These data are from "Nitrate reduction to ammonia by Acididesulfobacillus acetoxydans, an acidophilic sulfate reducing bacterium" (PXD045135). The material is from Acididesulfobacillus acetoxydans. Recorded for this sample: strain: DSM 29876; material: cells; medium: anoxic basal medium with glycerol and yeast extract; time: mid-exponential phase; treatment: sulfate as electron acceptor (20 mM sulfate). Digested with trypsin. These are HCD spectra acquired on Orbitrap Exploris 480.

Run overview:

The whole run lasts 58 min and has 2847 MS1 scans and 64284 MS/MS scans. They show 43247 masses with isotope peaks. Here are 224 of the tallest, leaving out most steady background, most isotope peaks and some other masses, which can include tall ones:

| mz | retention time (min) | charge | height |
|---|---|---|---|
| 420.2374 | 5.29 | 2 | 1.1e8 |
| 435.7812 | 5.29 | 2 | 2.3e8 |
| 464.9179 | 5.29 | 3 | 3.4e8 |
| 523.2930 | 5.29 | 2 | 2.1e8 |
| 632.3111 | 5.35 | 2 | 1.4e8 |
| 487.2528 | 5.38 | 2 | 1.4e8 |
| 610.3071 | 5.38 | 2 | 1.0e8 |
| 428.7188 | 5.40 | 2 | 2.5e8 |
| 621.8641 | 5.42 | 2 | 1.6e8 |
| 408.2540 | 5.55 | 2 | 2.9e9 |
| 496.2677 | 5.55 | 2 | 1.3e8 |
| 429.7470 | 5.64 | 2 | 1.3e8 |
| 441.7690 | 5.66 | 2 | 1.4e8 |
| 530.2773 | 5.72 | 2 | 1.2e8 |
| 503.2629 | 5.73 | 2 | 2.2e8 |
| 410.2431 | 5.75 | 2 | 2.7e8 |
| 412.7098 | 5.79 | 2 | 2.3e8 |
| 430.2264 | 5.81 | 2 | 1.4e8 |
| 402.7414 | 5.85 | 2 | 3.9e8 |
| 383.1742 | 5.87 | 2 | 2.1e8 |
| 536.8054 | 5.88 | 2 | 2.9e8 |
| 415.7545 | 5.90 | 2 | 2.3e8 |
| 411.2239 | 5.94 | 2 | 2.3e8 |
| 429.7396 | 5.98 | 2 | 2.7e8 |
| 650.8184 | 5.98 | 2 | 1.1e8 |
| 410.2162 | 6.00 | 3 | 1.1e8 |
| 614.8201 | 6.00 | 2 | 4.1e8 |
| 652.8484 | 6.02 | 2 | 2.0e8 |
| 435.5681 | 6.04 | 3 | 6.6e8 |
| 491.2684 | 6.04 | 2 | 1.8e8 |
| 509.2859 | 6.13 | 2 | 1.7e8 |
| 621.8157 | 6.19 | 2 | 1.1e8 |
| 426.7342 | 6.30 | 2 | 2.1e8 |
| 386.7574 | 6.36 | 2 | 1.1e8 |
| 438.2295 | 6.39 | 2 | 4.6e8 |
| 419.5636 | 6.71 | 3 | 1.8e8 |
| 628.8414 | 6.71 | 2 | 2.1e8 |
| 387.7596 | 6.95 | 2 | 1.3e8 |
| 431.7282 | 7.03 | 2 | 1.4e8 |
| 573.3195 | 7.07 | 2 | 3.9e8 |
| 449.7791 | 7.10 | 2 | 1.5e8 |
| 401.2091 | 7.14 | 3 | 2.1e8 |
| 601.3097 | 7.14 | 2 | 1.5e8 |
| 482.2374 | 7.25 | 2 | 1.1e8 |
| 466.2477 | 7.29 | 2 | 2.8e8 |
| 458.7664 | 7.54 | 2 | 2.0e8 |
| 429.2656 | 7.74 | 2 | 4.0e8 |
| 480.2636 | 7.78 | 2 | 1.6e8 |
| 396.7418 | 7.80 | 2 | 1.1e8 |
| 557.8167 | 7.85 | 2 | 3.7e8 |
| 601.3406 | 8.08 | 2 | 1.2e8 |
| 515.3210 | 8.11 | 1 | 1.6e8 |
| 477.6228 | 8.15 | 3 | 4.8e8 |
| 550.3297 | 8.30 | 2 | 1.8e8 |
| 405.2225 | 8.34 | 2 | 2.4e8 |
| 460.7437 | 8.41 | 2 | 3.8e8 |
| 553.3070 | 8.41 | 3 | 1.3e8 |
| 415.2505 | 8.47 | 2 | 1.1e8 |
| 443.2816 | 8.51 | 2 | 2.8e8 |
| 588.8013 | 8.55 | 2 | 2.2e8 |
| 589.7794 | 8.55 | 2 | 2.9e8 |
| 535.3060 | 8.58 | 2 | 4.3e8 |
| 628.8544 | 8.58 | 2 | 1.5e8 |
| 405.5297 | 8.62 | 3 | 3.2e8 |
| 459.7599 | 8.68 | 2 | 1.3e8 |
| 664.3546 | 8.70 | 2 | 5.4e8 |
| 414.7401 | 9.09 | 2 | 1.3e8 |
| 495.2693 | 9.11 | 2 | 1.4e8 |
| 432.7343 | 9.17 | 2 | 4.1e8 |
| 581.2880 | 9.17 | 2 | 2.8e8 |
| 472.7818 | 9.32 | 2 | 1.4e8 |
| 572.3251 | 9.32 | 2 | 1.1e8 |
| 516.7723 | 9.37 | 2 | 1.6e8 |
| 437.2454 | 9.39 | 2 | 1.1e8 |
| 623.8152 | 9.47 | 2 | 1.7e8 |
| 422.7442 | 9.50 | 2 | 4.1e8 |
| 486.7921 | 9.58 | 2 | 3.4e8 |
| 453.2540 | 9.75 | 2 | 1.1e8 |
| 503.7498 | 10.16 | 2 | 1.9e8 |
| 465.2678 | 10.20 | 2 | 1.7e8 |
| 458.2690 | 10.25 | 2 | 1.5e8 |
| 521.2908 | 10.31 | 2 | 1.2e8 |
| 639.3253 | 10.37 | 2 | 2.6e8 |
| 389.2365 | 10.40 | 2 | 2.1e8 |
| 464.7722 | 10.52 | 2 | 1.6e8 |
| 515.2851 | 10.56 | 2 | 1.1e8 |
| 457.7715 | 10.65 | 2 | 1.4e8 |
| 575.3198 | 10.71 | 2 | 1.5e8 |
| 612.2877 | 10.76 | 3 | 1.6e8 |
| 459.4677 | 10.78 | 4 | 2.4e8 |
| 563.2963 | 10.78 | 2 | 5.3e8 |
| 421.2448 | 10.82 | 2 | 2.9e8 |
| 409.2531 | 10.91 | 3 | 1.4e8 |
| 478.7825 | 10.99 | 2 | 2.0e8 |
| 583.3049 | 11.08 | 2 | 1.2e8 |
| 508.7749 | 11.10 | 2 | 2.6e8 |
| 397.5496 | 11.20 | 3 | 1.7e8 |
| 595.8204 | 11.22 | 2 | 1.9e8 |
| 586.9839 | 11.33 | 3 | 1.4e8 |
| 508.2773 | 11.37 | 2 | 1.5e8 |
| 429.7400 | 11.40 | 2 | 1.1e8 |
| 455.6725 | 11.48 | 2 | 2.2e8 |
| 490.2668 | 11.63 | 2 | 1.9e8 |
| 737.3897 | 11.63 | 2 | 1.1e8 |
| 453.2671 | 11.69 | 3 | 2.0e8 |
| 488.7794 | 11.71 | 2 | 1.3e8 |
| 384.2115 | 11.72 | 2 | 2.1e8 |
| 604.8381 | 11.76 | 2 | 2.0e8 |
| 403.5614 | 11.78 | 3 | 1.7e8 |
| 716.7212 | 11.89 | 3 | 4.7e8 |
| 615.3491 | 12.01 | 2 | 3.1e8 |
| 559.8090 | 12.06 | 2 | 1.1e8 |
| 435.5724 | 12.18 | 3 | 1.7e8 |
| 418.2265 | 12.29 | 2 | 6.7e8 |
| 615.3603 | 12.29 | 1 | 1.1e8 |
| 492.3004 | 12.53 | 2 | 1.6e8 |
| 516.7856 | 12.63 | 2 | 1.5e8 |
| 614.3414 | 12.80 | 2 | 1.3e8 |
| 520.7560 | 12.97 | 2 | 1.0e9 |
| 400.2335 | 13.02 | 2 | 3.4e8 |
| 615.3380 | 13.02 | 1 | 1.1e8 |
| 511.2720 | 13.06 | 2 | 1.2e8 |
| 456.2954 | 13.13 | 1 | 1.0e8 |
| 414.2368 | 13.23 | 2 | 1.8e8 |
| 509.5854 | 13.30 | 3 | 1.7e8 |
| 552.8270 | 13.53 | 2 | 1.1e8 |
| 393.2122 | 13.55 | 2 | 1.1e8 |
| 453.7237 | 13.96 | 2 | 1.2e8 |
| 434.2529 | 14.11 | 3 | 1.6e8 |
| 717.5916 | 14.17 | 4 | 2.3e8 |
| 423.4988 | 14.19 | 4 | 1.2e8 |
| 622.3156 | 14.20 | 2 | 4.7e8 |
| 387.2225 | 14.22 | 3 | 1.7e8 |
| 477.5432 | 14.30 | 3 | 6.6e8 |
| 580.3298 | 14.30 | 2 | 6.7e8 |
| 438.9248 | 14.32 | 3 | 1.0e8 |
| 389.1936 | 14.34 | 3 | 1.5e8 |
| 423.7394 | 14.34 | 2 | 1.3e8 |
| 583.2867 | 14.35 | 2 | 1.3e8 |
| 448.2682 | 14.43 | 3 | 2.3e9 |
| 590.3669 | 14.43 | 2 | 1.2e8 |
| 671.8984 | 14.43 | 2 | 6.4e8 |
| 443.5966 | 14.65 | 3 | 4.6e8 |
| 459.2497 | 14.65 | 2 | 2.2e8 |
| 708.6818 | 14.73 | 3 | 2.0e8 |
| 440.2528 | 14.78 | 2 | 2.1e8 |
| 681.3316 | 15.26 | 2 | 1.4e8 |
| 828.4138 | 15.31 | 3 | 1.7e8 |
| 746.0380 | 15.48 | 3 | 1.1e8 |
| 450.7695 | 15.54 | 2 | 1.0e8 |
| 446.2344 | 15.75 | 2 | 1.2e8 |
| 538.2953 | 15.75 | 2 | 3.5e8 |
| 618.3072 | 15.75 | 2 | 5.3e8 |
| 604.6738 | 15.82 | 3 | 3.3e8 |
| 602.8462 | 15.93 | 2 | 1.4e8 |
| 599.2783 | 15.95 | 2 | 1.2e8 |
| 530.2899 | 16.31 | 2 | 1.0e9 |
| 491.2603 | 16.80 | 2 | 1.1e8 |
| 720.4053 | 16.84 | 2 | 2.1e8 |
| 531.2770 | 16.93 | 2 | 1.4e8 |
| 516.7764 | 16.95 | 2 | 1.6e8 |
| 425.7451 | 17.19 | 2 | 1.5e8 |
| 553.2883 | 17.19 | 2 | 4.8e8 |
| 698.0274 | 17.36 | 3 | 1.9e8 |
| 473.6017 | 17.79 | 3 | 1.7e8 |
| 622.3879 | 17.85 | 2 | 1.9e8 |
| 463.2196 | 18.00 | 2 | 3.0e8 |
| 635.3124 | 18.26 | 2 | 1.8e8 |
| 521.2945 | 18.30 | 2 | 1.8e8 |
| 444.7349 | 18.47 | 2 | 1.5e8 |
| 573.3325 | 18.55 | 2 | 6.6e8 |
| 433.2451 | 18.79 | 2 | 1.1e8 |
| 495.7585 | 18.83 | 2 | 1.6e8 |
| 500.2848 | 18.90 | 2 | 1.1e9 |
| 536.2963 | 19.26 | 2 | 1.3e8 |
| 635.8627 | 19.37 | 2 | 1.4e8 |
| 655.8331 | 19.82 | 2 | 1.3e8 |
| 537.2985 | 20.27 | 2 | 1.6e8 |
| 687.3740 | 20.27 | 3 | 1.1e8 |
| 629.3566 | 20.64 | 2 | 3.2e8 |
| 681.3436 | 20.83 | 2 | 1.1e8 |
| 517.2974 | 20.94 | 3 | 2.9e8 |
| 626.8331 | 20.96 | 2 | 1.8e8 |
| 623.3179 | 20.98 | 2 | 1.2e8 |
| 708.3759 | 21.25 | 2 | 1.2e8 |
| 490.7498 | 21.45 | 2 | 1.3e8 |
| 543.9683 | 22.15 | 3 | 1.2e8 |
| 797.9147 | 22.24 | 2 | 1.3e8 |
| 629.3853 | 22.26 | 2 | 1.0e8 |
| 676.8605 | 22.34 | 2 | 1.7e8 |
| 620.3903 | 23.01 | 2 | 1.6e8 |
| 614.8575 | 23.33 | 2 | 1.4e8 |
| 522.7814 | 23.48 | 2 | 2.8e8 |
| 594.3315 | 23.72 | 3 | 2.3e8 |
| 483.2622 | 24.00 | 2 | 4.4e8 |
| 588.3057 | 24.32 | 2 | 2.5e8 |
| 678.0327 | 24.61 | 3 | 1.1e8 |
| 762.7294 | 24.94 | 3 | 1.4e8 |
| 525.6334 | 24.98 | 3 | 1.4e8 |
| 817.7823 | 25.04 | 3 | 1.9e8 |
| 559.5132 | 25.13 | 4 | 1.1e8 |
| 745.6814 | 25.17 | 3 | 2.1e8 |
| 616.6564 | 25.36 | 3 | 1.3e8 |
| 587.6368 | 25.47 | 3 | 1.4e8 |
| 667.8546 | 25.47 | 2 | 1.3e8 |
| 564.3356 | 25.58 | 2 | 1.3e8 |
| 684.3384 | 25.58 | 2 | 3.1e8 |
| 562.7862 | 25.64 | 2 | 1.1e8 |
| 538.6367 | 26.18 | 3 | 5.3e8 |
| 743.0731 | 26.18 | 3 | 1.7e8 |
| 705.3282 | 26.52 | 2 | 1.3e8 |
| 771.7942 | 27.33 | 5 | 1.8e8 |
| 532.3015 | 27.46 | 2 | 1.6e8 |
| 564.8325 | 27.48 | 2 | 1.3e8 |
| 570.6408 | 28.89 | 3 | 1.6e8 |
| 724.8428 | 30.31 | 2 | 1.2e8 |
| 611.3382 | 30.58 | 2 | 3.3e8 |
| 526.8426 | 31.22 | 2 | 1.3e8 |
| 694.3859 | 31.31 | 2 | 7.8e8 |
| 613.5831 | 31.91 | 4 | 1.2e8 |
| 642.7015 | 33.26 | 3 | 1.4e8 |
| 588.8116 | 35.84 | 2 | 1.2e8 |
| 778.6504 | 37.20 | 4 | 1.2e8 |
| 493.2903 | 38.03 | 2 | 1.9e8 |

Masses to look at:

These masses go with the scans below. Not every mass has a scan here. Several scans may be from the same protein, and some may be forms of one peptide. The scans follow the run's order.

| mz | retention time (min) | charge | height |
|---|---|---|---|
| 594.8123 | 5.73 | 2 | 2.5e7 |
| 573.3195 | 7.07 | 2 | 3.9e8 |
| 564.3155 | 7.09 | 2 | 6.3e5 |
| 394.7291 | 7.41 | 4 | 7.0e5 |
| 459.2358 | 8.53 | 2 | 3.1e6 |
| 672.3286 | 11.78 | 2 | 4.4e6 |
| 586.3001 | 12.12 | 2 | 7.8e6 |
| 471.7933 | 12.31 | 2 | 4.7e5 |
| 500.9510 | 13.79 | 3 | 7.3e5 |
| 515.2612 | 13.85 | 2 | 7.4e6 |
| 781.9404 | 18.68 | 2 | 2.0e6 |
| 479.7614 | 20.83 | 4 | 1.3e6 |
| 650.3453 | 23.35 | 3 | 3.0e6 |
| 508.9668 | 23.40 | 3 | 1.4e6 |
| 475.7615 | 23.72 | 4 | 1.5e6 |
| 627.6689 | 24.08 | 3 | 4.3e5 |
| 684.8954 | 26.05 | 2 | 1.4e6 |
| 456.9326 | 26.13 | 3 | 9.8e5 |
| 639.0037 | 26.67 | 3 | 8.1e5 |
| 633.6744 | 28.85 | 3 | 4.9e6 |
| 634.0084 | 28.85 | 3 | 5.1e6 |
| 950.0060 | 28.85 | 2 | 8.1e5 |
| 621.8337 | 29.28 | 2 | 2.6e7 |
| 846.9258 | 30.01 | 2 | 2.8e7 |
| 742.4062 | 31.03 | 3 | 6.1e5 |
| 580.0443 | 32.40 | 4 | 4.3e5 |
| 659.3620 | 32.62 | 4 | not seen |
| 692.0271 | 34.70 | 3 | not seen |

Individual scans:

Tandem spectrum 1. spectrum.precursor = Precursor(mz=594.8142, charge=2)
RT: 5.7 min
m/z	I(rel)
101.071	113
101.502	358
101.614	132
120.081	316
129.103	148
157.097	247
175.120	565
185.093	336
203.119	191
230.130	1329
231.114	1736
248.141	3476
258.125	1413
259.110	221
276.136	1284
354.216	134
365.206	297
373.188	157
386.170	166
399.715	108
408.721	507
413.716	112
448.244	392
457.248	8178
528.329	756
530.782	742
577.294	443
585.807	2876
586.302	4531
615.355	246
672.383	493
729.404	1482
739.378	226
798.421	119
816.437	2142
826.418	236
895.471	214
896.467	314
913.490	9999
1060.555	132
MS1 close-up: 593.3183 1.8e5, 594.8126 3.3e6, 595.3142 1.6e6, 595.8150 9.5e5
Proposed peptides:
* QFPSGGSPQKR [secure, 99%]
From: Small ribosomal subunit protein uS12 (rpsL, A0A8S0XAM9)
Labelled peaks: y1 at 175.120, y4 at 528.329, y5 at 615.355, y6 at 672.383, y7 at 729.404, y7++ at 365.206, y8 at 816.437, y8++ at 408.721, y9 at 913.490, y9++ at 457.248, y10 at 1060.555, y10++ at 530.782, b2 at 276.136, b3 at 373.188, y8-H2O at 798.421, y8-H2O++ at 399.715, y9-H2O at 895.471, y9-NH3 at 896.467, y9-H2O++ at 448.244, b2-H2O at 258.125, b2-NH3 at 259.110, a1 at 101.071, a2 at 248.141, parent-H2O++ at 585.807, parent-NH3++ at 586.302, int. PS-CO at 157.097, int. PS at 185.093, int. PQK at 354.216, int. PSGGS at 386.170, immonium F at 120.081

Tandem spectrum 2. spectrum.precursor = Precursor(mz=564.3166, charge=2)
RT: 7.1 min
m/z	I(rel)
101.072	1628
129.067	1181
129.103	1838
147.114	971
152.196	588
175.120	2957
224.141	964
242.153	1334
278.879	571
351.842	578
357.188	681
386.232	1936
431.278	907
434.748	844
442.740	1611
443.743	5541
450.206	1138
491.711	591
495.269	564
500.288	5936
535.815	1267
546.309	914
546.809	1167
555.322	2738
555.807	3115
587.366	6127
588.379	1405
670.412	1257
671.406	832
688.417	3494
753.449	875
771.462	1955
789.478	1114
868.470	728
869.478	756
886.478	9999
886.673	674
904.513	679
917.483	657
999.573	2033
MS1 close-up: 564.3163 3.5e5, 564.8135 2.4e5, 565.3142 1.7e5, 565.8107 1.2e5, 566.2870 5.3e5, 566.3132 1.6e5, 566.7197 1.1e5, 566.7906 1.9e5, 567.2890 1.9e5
Proposed peptides:
* GALDT[-18.0106]TGVQKR [favoured, 65%]
* GALDTT[-18.0106]GVQKR [outside chance, 25%]
Same sequence; the site is what is uncertain.
From: Small ribosomal subunit protein uS12 (rpsL, A0A8S0XAM9)
Labelled peaks for the leading candidate: y1 at 175.120, y3 at 431.278, y5 at 587.366, y6 at 688.417, y7 at 771.462, y7++ at 386.232, y8 at 886.478, y8++ at 443.743, y9 at 999.573, y9++ at 500.288, y10++ at 535.815, b2 at 129.067, b3 at 242.153, y6-H2O at 670.412, y7-H2O at 753.449, y8-H2O at 868.470, y8-H2O++ at 434.748, b3-H2O at 224.141, a2 at 101.072, parent-H2O++ at 555.322, parent-NH3++ at 555.807, y8-H2O isotope at 869.478

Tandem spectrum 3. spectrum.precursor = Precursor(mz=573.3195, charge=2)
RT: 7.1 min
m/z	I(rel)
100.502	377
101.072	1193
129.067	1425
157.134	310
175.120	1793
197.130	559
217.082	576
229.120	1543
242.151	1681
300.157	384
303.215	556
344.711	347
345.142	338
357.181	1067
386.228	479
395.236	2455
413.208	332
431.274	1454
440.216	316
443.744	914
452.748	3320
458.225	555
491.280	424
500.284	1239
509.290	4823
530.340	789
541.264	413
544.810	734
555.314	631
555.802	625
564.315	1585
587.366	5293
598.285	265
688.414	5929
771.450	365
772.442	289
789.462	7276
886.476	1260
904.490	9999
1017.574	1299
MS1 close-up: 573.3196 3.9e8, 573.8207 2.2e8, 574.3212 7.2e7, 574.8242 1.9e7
Proposed peptides:
* GALDTTGVQKR [secure, 99%]
From: Small ribosomal subunit protein uS12 (rpsL, A0A8S0XAM9)
Labelled peaks: y1 at 175.120, y2 at 303.215, y3 at 431.274, y4 at 530.340, y5 at 587.366, y6 at 688.414, y6++ at 344.711, y7 at 789.462, y7++ at 395.236, y8 at 904.490, y8++ at 452.748, y9 at 1017.574, y9++ at 509.290, y10++ at 544.810, b2 at 129.067, b3 at 242.151, b4 at 357.181, b5 at 458.225, y7-H2O at 771.450, y7-NH3 at 772.442, y7-H2O++ at 386.228, y8-H2O at 886.476, y8-H2O++ at 443.744, y9-H2O++ at 500.284, b5-H2O at 440.216, b6-H2O at 541.264, b7-H2O at 598.285, a2 at 101.072, parent-H2O++ at 564.315, int. DT at 217.082, int. LD at 229.120, int. ALD at 300.157

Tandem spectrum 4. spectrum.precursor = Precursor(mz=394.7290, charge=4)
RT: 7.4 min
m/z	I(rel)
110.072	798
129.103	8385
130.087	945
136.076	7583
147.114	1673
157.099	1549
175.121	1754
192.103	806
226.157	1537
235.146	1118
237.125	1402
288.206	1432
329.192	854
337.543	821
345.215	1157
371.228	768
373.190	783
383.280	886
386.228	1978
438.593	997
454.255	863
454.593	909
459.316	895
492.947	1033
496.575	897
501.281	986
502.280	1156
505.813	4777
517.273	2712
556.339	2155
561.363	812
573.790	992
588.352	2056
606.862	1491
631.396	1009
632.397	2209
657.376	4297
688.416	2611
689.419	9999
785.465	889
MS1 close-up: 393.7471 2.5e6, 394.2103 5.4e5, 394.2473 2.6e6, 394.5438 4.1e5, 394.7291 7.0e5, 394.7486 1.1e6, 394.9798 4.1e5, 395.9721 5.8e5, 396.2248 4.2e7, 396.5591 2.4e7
Proposed peptides:
* VYTTTPKKPNSALR [secure, 99%]
From: Small ribosomal subunit protein uS12 (rpsL, A0A8S0XAM9)
Labelled peaks: y1 at 175.121, y2 at 288.206, y6 at 657.376, y6++ at 329.192, y7 at 785.465, y9++ at 505.813, y9+++ at 337.543, y10++ at 556.339, y10+++ at 371.228, y11++ at 606.862, y12+++ at 438.593, y13+++ at 492.947, a2 at 235.146, immonium Y at 136.076

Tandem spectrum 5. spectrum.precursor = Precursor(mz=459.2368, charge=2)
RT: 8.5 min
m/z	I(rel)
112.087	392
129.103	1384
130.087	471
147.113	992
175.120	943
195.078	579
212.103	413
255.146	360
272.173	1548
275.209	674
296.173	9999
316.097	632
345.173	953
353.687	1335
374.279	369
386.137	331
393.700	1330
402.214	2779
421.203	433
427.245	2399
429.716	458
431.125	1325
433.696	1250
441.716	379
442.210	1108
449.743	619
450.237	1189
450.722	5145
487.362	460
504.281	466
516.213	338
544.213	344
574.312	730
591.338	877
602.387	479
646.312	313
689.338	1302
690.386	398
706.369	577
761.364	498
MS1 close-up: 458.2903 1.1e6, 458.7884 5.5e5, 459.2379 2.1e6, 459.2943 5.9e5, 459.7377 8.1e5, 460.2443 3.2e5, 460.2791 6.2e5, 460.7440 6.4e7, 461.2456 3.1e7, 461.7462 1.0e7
Proposed peptides:
* NPDYRPR [secure, 98%]
From: Family 1 extracellular solute-binding protein (DEACI_1562, A0A8S0W7L6)
Labelled peaks: y1 at 175.120, y2 at 272.173, y4 at 591.338, y4++ at 296.173, y5 at 706.369, y5++ at 353.687, y6++ at 402.214, b2 at 212.103, y2-NH3 at 255.146, y4-NH3 at 574.312, y5-NH3 at 689.338, y5-NH3++ at 345.173, y6-NH3++ at 393.700, b2-NH3 at 195.078, parent-NH3++ at 450.722, immonium R-NH3 at 112.087

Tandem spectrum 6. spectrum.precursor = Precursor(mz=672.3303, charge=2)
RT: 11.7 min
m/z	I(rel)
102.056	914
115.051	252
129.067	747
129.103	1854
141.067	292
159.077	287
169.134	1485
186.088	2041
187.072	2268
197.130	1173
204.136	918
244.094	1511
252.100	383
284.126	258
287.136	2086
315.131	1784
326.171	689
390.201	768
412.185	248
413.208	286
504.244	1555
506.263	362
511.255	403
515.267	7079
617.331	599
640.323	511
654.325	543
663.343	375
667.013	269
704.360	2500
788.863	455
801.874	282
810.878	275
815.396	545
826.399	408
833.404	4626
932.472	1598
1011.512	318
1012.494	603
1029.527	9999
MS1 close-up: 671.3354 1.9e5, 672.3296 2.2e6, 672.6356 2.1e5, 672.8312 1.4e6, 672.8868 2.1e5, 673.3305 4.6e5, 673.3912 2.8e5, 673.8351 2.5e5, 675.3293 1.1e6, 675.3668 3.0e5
Proposed peptides:
* AGGEPVESLNGEGK [secure, 99%]
From: Dihydroorotase (pyrC, A0A8S0W549)
Labelled peaks: y2 at 204.136, y4 at 390.201, y5 at 504.244, y6 at 617.331, y7 at 704.360, y8 at 833.404, y9 at 932.472, y10 at 1029.527, y10++ at 515.267, b2 at 129.067, b3 at 186.088, b4 at 315.131, b5 at 412.185, b6 at 511.255, y1-H2O at 129.103, y8-H2O at 815.396, y10-H2O at 1011.512, y10-NH3 at 1012.494, y10-H2O++ at 506.263, a4 at 287.136, int. GG at 115.051, int. GE-CO at 159.077, int. PV-CO at 169.134, int. GE at 187.072, int. PV at 197.130, int. GGE at 244.094, int. GEP at 284.126, int. EPV at 326.171, int. PVES at 413.208, immonium E at 102.056

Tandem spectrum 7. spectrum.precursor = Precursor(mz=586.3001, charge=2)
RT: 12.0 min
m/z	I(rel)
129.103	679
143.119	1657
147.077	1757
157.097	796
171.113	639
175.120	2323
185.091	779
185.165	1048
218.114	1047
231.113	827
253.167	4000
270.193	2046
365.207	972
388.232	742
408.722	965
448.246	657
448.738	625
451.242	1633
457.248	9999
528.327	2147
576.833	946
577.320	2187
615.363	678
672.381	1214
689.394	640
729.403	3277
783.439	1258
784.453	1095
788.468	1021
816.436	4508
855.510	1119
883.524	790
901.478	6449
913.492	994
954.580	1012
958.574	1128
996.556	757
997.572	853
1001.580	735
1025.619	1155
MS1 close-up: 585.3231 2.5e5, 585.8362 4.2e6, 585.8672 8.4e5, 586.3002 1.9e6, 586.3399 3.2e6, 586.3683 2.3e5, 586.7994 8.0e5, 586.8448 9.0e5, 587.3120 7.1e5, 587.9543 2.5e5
Against scan 1, the neutral mass is about 17.03 Da lighter. Recurring here: that scan's y5, y6, y7, y7++, y8, y8++, y9 and y9++.
Proposed peptides:
* [-17.0265]-QFPSGGSPQKR [secure, 99%]
From: Small ribosomal subunit protein uS12 (rpsL, A0A8S0XAM9)
Labelled peaks: y1 at 175.120, y4 at 528.327, y5 at 615.363, y6 at 672.381, y7 at 729.403, y7++ at 365.207, y8 at 816.436, y8++ at 408.722, y9 at 913.492, y9++ at 457.248, y9-H2O++ at 448.246, y9-NH3++ at 448.738, a2 at 231.113, int. PS-CO at 157.097, int. PS at 185.091
Likely co-fragmented peptide: LRPSLSEVNR [z=2] - b2 at 270.193, y3 at 388.232, b7 at 783.439, y8 at 901.478, b9 at 996.556

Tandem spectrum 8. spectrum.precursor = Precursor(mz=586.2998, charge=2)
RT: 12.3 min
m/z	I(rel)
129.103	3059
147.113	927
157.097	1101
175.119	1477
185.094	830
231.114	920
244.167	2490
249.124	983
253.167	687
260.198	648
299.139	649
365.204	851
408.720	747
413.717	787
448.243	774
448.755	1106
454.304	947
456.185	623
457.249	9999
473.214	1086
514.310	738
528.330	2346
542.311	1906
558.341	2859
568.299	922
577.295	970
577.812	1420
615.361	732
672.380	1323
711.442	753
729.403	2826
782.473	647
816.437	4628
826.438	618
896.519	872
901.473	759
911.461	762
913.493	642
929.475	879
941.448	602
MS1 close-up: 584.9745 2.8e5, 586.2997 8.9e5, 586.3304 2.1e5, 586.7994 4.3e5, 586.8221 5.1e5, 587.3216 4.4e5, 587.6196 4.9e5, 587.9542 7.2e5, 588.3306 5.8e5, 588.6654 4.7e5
Same precursor as scan 7 and at about the same time. Recurring here: scan 7's y5, y6, y7, y7++, y8, y8++, y9 and y9++.
Proposed peptides:
* [-17.0265]-QFPSGGSPQKR [secure, 99%]
From: Small ribosomal subunit protein uS12 (rpsL, A0A8S0XAM9)
Labelled peaks: y1 at 175.119, y4 at 528.330, y5 at 615.361, y6 at 672.380, y7 at 729.403, y7++ at 365.204, y8 at 816.437, y8++ at 408.720, y9 at 913.493, y9++ at 457.249, y9-H2O++ at 448.243, a2 at 231.114, parent-H2O++ at 577.295, int. PS-CO at 157.097, int. PS at 185.094
Likely co-fragmented peptide: EFNAKEPLPK [z=2] - y1 at 147.113, y2 at 244.167, y4 at 454.304, y6 at 711.442, y8 at 896.519, b8 at 929.475

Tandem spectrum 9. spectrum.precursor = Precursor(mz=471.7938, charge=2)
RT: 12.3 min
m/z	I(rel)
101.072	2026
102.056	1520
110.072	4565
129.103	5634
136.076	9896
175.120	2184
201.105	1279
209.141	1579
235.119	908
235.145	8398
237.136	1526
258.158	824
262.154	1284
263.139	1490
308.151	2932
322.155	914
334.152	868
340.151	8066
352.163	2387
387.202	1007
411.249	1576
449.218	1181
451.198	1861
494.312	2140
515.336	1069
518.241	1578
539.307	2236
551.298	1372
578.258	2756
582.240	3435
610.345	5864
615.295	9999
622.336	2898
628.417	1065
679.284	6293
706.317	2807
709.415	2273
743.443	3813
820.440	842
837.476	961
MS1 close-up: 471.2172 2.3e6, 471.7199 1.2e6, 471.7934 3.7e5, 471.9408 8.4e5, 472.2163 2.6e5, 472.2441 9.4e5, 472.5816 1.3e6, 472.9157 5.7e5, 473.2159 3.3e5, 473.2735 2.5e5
Proposed peptides:
* AKDLLLNR [probable, 90%]
From: non-specific serine/threonine protein kinase (DEACI_0839, A0A8S0WHJ5)
Labelled peaks: y1 at 175.120, y4 at 515.336, y5 at 628.417, y6 at 743.443
Likely co-fragmented peptide: HVDPEQVAQHVR [z=3] - b2 at 237.136, b3 at 352.163, y3 at 411.249, y4 at 539.307, b5 at 578.258, y5 at 610.345, b6 at 706.317, y6 at 709.415

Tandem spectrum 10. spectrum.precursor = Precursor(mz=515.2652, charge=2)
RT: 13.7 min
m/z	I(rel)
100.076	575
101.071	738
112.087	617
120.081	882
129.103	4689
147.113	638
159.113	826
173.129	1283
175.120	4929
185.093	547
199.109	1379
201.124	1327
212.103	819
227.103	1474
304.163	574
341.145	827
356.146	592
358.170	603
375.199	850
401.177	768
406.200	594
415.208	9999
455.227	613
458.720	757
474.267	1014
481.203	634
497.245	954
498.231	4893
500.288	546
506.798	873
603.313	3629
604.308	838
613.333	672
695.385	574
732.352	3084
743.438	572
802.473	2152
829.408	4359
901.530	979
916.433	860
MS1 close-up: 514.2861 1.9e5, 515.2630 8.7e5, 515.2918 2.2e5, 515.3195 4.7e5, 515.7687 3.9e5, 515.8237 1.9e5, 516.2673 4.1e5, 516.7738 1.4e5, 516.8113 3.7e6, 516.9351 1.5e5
Proposed peptides:
* LSPEEVAER [secure, 99%]
From: Dihydroorotase (pyrC, A0A8S0W549)
Labelled peaks: y1 at 175.120, y2 at 304.163, y3 at 375.199, y4 at 474.267, y5 at 603.313, y6 at 732.352, y7 at 829.408, y7++ at 415.208, y8 at 916.433, y8++ at 458.720, b2 at 201.124, y3-NH3 at 358.170, y7-H2O++ at 406.200, a2 at 173.129, int. SP at 185.093, int. PE-CO at 199.109, int. PE at 227.103, int. PEE at 356.146, immonium R-NH3 at 112.087

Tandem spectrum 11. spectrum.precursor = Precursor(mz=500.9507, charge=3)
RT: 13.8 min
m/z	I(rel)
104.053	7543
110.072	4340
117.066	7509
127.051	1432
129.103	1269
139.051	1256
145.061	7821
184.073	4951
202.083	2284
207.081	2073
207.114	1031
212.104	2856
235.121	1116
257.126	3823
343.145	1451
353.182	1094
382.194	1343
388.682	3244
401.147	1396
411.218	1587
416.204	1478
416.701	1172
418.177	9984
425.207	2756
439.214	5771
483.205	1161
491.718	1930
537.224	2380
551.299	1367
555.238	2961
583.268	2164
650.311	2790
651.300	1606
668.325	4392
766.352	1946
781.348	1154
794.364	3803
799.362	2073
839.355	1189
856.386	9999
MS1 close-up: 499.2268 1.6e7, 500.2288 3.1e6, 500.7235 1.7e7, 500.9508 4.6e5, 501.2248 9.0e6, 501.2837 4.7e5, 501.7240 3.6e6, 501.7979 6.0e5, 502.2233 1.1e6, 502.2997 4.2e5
Proposed peptides:
* ASLKLANPDYRPR [uncertain, 60%]
From: Family 1 extracellular solute-binding protein (DEACI_1562, A0A8S0W7L6), if the peptide is right
Labelled peaks: y9++ at 551.299

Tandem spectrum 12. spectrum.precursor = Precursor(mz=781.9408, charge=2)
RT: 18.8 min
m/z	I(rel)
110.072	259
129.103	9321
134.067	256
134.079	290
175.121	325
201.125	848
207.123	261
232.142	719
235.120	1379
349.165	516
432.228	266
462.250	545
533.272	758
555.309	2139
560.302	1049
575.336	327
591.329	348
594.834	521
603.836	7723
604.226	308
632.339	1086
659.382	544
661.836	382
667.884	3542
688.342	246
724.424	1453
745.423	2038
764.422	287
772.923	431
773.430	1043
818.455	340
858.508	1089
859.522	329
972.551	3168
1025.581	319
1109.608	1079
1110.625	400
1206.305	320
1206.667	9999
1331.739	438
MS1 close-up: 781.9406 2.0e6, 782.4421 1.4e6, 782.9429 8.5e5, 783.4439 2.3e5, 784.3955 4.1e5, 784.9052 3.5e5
Proposed peptides:
* DIKPHNILVTAEGR [secure, 99%]
From: non-specific serine/threonine protein kinase (DEACI_0839, A0A8S0WHJ5)
Labelled peaks: y1 at 175.121, y2 at 232.142, y5 at 533.272, y6 at 632.339, y7 at 745.423, y8 at 858.508, y9 at 972.551, y10 at 1109.608, y10++ at 555.309, y11 at 1206.667, y11++ at 603.836, y12++ at 667.884, y13++ at 724.424, b5 at 591.329, b7 at 818.455, b12 at 1331.739, y11-H2O++ at 594.834, b6-NH3 at 688.342, a2 at 201.125, parent-NH3++ at 773.430, int. PH-CO at 207.123, int. PH at 235.120, int. PHN at 349.165, int. PHNI at 462.250, int. PHNIL at 575.336, immonium H at 110.072

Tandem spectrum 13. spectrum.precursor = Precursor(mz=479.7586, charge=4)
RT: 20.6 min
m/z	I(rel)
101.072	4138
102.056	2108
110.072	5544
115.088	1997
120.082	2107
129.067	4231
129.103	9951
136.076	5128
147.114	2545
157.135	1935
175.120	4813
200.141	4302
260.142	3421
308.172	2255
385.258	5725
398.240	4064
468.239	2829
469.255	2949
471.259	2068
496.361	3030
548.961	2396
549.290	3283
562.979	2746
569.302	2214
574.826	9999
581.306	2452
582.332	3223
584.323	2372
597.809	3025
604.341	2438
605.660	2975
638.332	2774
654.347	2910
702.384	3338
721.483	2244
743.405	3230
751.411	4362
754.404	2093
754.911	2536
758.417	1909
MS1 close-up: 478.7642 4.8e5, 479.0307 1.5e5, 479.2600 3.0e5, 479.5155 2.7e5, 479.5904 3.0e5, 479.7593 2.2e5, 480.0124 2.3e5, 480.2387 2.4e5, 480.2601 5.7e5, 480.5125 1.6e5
Proposed peptides:
* TGIHVNYM[+15.9949]KLQETPLR [probable, 90%]
From: Family 1 extracellular solute-binding protein (DEACI_1562, A0A8S0W7L6)
Labelled peaks: y1 at 175.120, y3 at 385.258, y5++ at 308.172, y6 at 743.405, y12++ at 754.404, y13+++ at 548.961, y15+++ at 605.660, b15+++ at 581.306, immonium Q at 101.072, immonium E at 102.056, immonium H at 110.072, immonium Y at 136.076, y13+++ isotope at 549.290, y12++ isotope at 754.911

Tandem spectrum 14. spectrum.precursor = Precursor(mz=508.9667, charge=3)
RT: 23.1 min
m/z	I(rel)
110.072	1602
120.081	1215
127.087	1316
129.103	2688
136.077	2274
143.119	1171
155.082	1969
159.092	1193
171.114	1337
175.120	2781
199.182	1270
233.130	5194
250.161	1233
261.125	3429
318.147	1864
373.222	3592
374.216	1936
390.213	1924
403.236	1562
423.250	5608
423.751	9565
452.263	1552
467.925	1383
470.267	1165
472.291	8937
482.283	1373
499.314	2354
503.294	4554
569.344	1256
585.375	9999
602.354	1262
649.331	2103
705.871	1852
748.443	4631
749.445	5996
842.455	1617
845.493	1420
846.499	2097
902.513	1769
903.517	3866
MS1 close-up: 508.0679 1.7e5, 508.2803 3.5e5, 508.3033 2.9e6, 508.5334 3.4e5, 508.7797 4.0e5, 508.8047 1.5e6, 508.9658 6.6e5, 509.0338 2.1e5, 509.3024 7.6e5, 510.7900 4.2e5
Proposed peptides:
* RLAEVWSLAPARR [probable, 90%]
From: Dihydroorotase (pyrC, A0A8S0W549)
Labelled peaks: y1 at 175.120, y4 at 499.314, y4++ at 250.161, b5 at 569.344, b7 at 842.455, y4-NH3 at 482.283, b2-NH3++ at 127.087, b4-H2O at 452.263, parent-NH3+++ at 503.294, immonium W at 159.092
Likely co-fragmented peptide: LGPYLVTPR [z=2] - b2 at 171.114, y3 at 373.222, y4 at 472.291, y5 at 585.375, y6 at 748.443, y7 at 845.493, y8 at 902.513

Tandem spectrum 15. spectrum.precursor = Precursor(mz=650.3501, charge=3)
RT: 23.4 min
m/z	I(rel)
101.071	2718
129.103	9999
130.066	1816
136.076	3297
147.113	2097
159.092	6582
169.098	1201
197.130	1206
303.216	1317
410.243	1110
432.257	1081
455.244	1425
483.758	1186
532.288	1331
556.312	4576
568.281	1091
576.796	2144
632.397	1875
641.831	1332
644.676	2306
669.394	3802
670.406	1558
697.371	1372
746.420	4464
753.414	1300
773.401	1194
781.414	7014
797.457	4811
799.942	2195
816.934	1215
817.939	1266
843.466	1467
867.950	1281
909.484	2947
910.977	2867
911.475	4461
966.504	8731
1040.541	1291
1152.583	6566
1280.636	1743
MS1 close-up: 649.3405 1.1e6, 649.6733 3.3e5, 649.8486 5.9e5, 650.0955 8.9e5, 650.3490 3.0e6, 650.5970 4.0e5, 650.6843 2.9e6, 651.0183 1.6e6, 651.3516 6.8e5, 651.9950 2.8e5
Proposed peptides:
* KSTAPALQWGYNSLERK [secure, 99%]
From: Small ribosomal subunit protein uS12 (rpsL, A0A8S0XAM9)
Labelled peaks: y1 at 147.113, y2 at 303.216, y3 at 432.257, y6 at 746.420, y7 at 909.484, y7++ at 455.244, y8 at 966.504, y8++ at 483.758, y9 at 1152.583, y9++ at 576.796, y10 at 1280.636, y11++ at 697.371, y13++ at 781.414, y14++ at 816.934, y16++ at 910.977, b3++ at 159.092, b6 at 556.312, b7 at 669.394, b8 at 797.457, y1-H2O at 129.103, y9-NH3++ at 568.281, parent-NH3+++ at 644.676, int. AP at 169.098, int. PALQ at 410.243, immonium Q at 101.071, immonium Y at 136.076, y16++ isotope at 911.475

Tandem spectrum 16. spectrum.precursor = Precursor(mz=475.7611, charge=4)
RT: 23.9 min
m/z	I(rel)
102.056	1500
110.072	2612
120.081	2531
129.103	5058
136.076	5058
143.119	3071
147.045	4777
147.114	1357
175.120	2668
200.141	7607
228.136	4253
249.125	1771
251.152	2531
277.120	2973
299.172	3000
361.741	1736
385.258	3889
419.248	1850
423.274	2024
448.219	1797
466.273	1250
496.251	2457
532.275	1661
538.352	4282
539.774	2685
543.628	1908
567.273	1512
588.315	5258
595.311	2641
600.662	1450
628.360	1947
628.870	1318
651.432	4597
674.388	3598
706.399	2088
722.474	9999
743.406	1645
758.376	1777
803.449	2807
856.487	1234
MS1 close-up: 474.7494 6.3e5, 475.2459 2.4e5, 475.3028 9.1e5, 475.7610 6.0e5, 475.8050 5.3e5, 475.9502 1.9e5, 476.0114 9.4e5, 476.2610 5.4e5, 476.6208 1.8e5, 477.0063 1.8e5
Compared with scan 13, the neutral mass is about 15.99 Da lighter. Recurring here: that scan's y1, y3 and y6. Moved by the same mass, divided by the ion's charge: scan 13's y13+++ to 543.628.
Proposed peptides:
* TGIHVNYMKLQETPLR [probable, 90%]
From: Family 1 extracellular solute-binding protein (DEACI_1562, A0A8S0W7L6)
Labelled peaks: y1 at 175.120, y3 at 385.258, y6 at 743.406, y7 at 856.487, y13+++ at 543.628, b13++ at 758.376, y5-H2O++ at 299.172, immonium E at 102.056, immonium H at 110.072, immonium Y at 136.076

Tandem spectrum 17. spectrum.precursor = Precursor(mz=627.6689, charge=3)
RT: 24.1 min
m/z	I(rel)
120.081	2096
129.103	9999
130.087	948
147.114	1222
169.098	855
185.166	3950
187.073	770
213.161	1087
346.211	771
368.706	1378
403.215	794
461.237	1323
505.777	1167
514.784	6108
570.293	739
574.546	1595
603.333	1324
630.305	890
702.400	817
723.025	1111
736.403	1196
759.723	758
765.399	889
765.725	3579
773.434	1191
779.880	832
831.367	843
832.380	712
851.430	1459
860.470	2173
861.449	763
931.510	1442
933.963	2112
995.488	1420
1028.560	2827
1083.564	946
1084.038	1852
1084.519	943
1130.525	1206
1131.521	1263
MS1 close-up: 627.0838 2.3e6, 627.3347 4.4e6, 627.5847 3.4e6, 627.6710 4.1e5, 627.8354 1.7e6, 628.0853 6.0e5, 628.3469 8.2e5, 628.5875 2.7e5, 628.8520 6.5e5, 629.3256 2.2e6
Proposed peptides:
* VLREQFLSDEDFVKR [uncertain, 60%]
From: non-specific serine/threonine protein kinase (DEACI_0839, A0A8S0WHJ5), if the peptide is right
Labelled peaks: y8 at 995.488, b2 at 213.161, b6 at 773.434, a2 at 185.166, immonium F at 120.081
Likely co-fragmented peptide: IVKGEIPAREDFDALDFKDAQK [z=4] - y1 at 147.114, y3 at 346.211, y4 at 461.237, y6 at 736.403, y7 at 851.430

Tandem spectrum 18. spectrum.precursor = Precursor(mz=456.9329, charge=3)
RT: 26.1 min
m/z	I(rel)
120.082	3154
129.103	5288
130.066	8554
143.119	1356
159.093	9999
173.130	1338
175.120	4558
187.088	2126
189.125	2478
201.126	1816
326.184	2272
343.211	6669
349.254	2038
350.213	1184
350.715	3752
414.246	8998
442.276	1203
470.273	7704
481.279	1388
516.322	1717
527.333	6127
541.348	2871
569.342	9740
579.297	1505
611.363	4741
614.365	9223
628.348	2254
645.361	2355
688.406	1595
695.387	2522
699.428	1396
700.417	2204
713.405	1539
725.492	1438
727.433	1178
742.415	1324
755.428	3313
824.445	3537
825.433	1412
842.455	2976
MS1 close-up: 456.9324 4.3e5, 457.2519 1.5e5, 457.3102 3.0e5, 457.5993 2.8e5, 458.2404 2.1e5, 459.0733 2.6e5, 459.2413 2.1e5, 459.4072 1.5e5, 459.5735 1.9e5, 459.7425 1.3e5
Against scan 14, this peptide measures about 156.10 Da lighter. Recurring here: scan 14's b5, b7 and y1. Shifted by that mass: scan 14's y4 to 343.211 (y3 here).
Proposed peptides:
* RLAEVWSLAPAR [secure, 99%]
From: Dihydroorotase (pyrC, A0A8S0W549)
Labelled peaks: y1 at 175.120, y3 at 343.211, y4 at 414.246, y5 at 527.333, y6 at 614.365, b4 at 470.273, b5 at 569.342, b6 at 755.428, b7 at 842.455, y3-NH3 at 326.184, b7-H2O at 824.445, b7-NH3 at 825.433, a4 at 442.276, a5 at 541.348, a6 at 727.433, int. SL-CO at 173.130, int. SL at 201.126, immonium W at 159.093

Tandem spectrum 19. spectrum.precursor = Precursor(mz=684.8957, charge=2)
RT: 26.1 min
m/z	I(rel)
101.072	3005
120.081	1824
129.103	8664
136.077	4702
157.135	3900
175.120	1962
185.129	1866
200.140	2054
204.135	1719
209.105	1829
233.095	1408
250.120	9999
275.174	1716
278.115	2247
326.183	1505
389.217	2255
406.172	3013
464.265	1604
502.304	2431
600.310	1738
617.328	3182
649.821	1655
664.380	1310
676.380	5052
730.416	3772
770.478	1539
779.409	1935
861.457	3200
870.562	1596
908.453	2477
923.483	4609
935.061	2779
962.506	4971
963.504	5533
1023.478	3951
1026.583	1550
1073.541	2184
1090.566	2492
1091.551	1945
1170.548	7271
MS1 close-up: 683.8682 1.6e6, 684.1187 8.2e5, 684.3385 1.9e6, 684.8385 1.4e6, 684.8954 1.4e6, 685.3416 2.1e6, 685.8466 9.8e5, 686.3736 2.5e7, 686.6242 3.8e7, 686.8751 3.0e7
Proposed peptides: unassigned

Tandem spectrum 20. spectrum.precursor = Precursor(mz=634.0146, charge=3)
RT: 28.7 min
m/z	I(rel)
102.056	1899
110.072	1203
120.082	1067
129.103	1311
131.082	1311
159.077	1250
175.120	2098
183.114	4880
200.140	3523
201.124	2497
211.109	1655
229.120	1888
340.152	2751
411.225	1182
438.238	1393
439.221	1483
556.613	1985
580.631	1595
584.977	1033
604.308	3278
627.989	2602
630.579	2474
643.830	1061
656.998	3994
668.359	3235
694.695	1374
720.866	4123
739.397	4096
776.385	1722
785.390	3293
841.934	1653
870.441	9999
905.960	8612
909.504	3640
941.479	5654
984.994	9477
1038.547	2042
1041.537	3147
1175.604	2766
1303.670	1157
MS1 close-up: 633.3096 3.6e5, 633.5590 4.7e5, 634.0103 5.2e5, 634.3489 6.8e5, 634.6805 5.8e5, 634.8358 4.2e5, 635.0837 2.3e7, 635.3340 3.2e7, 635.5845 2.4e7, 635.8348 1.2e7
Proposed peptides:
* TGIHVNYMKLQETPLR [uncertain, 60%]
From: Family 1 extracellular solute-binding protein (DEACI_1562, A0A8S0W7L6), if the peptide is right
Labelled peaks: y1 at 175.120, b2 at 159.077, b7 at 785.390, b6-H2O at 604.308, a2 at 131.082, immonium E at 102.056, immonium H at 110.072

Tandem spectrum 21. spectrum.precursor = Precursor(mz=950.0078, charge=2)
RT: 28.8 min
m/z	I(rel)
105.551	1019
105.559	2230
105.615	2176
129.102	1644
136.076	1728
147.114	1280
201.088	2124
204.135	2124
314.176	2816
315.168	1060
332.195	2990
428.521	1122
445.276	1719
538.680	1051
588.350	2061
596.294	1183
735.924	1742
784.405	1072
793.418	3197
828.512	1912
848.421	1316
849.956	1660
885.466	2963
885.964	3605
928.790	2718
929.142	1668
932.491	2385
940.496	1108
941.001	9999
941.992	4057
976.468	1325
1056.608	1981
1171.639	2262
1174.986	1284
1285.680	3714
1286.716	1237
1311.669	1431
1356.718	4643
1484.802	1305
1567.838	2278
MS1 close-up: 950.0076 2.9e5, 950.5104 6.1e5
Proposed peptides:
* EALTQANDEVNRILQGK [secure, 99%]
From: Family 1 extracellular solute-binding protein (DEACI_1562, A0A8S0W7L6)
Labelled peaks: y1 at 147.114, y2 at 204.135, y3 at 332.195, y4 at 445.276, y7 at 828.512, y9 at 1056.608, y10 at 1171.639, y11 at 1285.680, y12 at 1356.718, y13 at 1484.802, y14++ at 793.418, y15++ at 849.956, y16++ at 885.466, b2 at 201.088, b3 at 314.176, b14 at 1567.838, b14++ at 784.405, b15++ at 848.421, y1-H2O at 129.102, y3-NH3 at 315.168, b6-H2O at 596.294, parent-H2O++ at 941.001, y16++ isotope at 885.964

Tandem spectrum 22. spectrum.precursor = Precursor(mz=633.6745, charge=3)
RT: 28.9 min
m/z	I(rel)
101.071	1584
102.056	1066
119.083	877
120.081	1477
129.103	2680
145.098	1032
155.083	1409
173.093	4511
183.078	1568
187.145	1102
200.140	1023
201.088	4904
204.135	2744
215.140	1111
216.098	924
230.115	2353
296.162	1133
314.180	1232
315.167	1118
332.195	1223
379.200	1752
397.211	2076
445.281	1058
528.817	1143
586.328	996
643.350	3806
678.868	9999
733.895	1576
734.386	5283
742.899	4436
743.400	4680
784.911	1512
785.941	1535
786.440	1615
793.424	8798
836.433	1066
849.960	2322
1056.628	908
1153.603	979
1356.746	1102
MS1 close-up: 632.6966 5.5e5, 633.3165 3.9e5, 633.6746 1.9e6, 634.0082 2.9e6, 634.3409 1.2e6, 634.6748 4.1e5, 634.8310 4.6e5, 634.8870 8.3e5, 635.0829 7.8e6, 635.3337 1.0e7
Same neutral mass as scan 21, at another charge and at about the same time. Shared peaks include scan 21's b2, y2, y3, y4, y9, y14++ and y15++.
Proposed peptides:
* EALTQANDEVNRILQGK [secure, 99%]
From: Family 1 extracellular solute-binding protein (DEACI_1562, A0A8S0W7L6)
Labelled peaks: y2 at 204.135, y3 at 332.195, y4 at 445.281, y9 at 1056.628, y9++ at 528.817, y10++ at 586.328, y11++ at 643.350, y12++ at 678.868, y13++ at 742.899, y14++ at 793.424, y15++ at 849.960, b2 at 201.088, y1-H2O at 129.103, y3-NH3 at 315.167, y13-H2O++ at 733.895, y13-NH3++ at 734.386, y14-NH3++ at 784.911, b2-H2O at 183.078, b3-H2O at 296.162, b4-H2O at 397.211, a1 at 102.056, a2 at 173.093, int. LT-CO at 187.145, int. LT at 215.140, int. TQ at 230.115, immonium Q at 101.071, y13++ isotope at 743.400

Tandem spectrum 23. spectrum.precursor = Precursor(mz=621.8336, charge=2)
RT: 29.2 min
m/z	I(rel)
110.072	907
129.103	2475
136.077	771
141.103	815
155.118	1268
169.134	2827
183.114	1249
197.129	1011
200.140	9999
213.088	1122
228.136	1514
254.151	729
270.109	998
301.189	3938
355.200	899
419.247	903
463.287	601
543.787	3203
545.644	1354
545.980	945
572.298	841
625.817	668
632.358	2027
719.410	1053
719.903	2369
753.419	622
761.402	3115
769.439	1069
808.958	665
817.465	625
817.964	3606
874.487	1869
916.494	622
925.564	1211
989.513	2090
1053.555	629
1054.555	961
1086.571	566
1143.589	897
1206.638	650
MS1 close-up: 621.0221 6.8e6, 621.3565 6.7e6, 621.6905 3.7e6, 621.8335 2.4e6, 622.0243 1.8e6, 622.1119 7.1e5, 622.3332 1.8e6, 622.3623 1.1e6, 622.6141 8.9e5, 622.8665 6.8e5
Proposed peptides:
* VGPDLENVIMR [secure, 99%]
From: non-specific serine/threonine protein kinase (DEACI_0839, A0A8S0WHJ5)
Labelled peaks: y3 at 419.247, y5 at 632.358, y6 at 761.402, y7 at 874.487, y8 at 989.513, y9 at 1086.571, y9++ at 543.787, y10 at 1143.589, y10++ at 572.298, b3 at 254.151, a2 at 129.103, int. GPD at 270.109

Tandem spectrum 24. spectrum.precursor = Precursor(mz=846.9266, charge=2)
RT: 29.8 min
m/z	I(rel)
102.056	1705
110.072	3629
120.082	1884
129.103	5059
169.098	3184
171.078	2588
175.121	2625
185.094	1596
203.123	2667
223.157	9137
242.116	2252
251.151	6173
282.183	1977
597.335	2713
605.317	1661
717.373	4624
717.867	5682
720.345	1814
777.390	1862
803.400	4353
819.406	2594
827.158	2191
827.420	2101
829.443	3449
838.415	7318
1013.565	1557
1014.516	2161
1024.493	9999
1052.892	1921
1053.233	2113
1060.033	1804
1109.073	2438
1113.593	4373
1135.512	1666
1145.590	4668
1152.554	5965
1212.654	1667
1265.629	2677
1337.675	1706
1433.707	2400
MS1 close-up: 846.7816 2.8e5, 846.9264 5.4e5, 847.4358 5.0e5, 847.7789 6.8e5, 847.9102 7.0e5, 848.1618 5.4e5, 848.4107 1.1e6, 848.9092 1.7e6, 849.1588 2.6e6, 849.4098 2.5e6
Proposed peptides:
* STAPALQWGYNSLER [secure, 99%]
From: Small ribosomal subunit protein uS12 (rpsL, A0A8S0XAM9)
Labelled peaks: y1 at 175.121, y7 at 838.415, y8 at 1024.493, y9 at 1152.554, y10 at 1265.629, y12 at 1433.707, y12++ at 717.373, y14++ at 803.400, y9-NH3 at 1135.512, b2-H2O at 171.078, b3-H2O at 242.116, int. PAL at 282.183, immonium E at 102.056

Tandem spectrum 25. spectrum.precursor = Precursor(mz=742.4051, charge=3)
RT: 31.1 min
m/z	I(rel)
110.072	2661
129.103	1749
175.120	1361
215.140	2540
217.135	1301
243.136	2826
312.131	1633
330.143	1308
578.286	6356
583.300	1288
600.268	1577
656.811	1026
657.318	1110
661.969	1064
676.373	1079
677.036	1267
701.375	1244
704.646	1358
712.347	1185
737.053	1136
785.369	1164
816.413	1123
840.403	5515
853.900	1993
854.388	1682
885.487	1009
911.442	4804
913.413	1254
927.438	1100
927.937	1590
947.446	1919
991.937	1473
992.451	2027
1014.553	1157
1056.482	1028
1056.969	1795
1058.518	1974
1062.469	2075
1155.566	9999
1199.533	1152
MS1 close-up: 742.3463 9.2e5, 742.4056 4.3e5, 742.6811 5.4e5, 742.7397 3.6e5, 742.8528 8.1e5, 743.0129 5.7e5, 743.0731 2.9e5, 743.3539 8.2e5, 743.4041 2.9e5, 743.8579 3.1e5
Proposed peptides:
* TPKEALTQANDEVNRILQGK [uncertain, 60%]
From: Family 1 extracellular solute-binding protein (DEACI_1562, A0A8S0W7L6), if the peptide is right
Labelled peaks: y16++ at 885.487, y1-H2O at 129.103
Likely co-fragmented peptide: IEEFHQEIHDMDEHLFR [z=3] - y1 at 175.120, b2 at 243.136, y5 at 701.375, y7 at 947.446, y8 at 1062.469, y9 at 1199.533

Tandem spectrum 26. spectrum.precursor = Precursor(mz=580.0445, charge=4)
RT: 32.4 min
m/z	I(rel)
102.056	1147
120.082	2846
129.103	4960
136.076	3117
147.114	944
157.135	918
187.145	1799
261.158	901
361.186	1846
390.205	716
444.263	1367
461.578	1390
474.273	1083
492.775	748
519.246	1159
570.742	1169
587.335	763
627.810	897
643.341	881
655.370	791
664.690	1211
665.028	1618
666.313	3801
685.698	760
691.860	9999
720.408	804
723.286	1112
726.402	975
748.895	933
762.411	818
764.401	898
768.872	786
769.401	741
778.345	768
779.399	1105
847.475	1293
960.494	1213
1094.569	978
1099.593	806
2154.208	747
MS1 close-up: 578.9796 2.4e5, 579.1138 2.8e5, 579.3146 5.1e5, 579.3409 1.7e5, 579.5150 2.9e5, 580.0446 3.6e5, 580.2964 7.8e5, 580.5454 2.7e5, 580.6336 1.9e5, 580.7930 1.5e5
Proposed peptides:
* TLDYDDVLPWDHLESGVSKK [probable, 90%]
From: Radical SAM domain protein (DEACI_0050, A0A8S0W1K2)
Labelled peaks: y1 at 147.114, y8 at 847.475, y9++ at 492.775, y10 at 1099.593, y11++ at 643.341, y12++ at 691.860, y12+++ at 461.578, b6 at 723.286, y1-H2O at 129.103, a2 at 187.145, immonium E at 102.056, immonium Y at 136.076

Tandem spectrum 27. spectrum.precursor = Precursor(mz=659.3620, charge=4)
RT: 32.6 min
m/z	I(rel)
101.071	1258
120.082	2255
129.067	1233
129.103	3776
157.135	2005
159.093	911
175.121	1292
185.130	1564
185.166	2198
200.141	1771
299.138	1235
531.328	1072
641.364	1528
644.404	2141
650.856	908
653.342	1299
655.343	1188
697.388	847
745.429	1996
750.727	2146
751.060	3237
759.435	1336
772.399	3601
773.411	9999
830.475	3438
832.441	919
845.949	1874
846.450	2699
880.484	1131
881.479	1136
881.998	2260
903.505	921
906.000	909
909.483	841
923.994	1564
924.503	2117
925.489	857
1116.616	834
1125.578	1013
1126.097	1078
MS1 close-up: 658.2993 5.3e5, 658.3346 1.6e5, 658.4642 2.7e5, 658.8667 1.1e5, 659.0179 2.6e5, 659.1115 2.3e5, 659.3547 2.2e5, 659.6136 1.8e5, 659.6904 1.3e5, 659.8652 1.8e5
Proposed peptides:
* AIAKPAEQRYATAGDFLADLEKVR as its M+1 isotope [probable, 90%]
From: non-specific serine/threonine protein kinase (DEACI_0839, A0A8S0WHJ5)
Labelled peaks: y1 at 175.121, y4 at 531.328, y5 at 644.404, y6 at 759.435, y7 at 830.475, y20++ at 1125.578, y20+++ at 750.727, b2 at 185.130, b12++ at 650.856, b15++ at 772.399, a2 at 157.135, immonium Q at 101.071, immonium F at 120.082, y20+++ isotope at 751.060

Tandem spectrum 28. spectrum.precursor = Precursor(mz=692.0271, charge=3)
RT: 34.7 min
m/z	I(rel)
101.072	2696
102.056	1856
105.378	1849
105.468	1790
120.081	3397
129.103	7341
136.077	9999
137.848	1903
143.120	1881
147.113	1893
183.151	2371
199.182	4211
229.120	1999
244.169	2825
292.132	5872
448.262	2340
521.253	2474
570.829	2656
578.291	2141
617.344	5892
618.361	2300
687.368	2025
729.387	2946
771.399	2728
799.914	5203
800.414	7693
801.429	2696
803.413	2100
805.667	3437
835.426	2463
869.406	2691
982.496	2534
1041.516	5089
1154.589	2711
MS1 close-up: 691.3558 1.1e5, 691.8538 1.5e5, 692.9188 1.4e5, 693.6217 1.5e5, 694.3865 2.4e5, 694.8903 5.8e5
Proposed peptides:
* AGYLAPLDKYLDASSTFNK [probable, 90%]
From: Family 1 extracellular solute-binding protein (DEACI_1562, A0A8S0W7L6)
Labelled peaks: y1 at 147.113, y8 at 869.406, y9 at 982.496, y14++ at 799.914, y15++ at 835.426, b3 at 292.132, b8 at 801.429, y1-H2O at 129.103, y5-H2O at 578.291, b13-H2O++ at 687.368, a2 at 101.072, immonium F at 120.081, immonium Y at 136.077, y14++ isotope at 800.414

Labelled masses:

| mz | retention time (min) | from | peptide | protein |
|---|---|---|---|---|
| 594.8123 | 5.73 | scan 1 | QFPSGGSPQKR | rpsL |
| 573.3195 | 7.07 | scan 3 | GALDTTGVQKR | rpsL |
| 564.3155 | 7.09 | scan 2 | GALDT[-18.0106]TGVQKR (site uncertain) | rpsL |
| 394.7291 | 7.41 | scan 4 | VYTTTPKKPNSALR | rpsL |
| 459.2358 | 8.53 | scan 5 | NPDYRPR | Family 1 extracellular solute-binding protein (A0A8S0W7L6) |
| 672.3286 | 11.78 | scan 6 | AGGEPVESLNGEGK | pyrC |
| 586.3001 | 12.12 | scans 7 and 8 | [-17.0265]-QFPSGGSPQKR | rpsL |
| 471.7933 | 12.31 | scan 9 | AKDLLLNR | non-specific serine/threonine protein kinase (A0A8S0WHJ5) |
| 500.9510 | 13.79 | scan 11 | ASLKLANPDYRPR (uncertain) | Family 1 extracellular solute-binding protein (A0A8S0W7L6), if the peptide is right |
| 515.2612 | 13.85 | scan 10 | LSPEEVAER | pyrC |
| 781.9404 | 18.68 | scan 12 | DIKPHNILVTAEGR | non-specific serine/threonine protein kinase (A0A8S0WHJ5) |
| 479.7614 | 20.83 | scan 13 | TGIHVNYM[+15.9949]KLQETPLR | Family 1 extracellular solute-binding protein (A0A8S0W7L6) |
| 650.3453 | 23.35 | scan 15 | KSTAPALQWGYNSLERK | rpsL |
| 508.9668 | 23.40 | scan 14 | RLAEVWSLAPARR | pyrC |
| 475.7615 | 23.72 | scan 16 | TGIHVNYMKLQETPLR | Family 1 extracellular solute-binding protein (A0A8S0W7L6) |
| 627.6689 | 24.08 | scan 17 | VLREQFLSDEDFVKR (uncertain) | non-specific serine/threonine protein kinase (A0A8S0WHJ5), if the peptide is right |
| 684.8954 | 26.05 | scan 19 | no label | - |
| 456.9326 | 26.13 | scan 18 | RLAEVWSLAPAR | pyrC |
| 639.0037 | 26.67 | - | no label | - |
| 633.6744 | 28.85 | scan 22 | EALTQANDEVNRILQGK | Family 1 extracellular solute-binding protein (A0A8S0W7L6) |
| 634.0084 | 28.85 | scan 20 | TGIHVNYMKLQETPLR (uncertain) | Family 1 extracellular solute-binding protein (A0A8S0W7L6), if the peptide is right |
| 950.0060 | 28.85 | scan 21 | EALTQANDEVNRILQGK | Family 1 extracellular solute-binding protein (A0A8S0W7L6) |
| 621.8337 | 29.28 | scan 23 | VGPDLENVIMR | non-specific serine/threonine protein kinase (A0A8S0WHJ5) |
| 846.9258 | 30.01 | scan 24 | STAPALQWGYNSLER | rpsL |
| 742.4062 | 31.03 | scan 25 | TPKEALTQANDEVNRILQGK (uncertain) | Family 1 extracellular solute-binding protein (A0A8S0W7L6), if the peptide is right |
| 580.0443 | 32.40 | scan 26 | TLDYDDVLPWDHLESGVSKK | Radical SAM domain protein (A0A8S0W1K2) |
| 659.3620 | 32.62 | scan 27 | AIAKPAEQRYATAGDFLADLEKVR as its M+1 isotope | non-specific serine/threonine protein kinase (A0A8S0WHJ5) |
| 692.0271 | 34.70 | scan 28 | AGYLAPLDKYLDASSTFNK | Family 1 extracellular solute-binding protein (A0A8S0W7L6) |

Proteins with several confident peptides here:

- Scans 1, 2, 3, 4, 7, 8, 15 and 24: 5 peptides of Small ribosomal subunit protein uS12 (rpsL, A0A8S0XAM9). These scans cover residues 18-45, 51-64 and 114-124 of its 139 residues.
- Scans 5, 13, 16, 21, 22 and 28: 4 peptides of Family 1 extracellular solute-binding protein (DEACI_1562, A0A8S0W7L6). These scans cover residues 70-85, 115-133, 386-392 and 419-435 of its 435 residues. Scans 11, 20 and 25 may belong here too.
- Scans 6, 10, 14 and 18: 4 peptides of Dihydroorotase (pyrC, A0A8S0W549). These scans cover residues 35-57 and 356-368 of its 444 residues.
- Scans 9, 12, 23 and 27: 4 peptides of non-specific serine/threonine protein kinase (DEACI_0839, A0A8S0WHJ5). These scans cover residues 26-33, 132-145 and 235-269 of its 565 residues. Scan 17 may belong here too.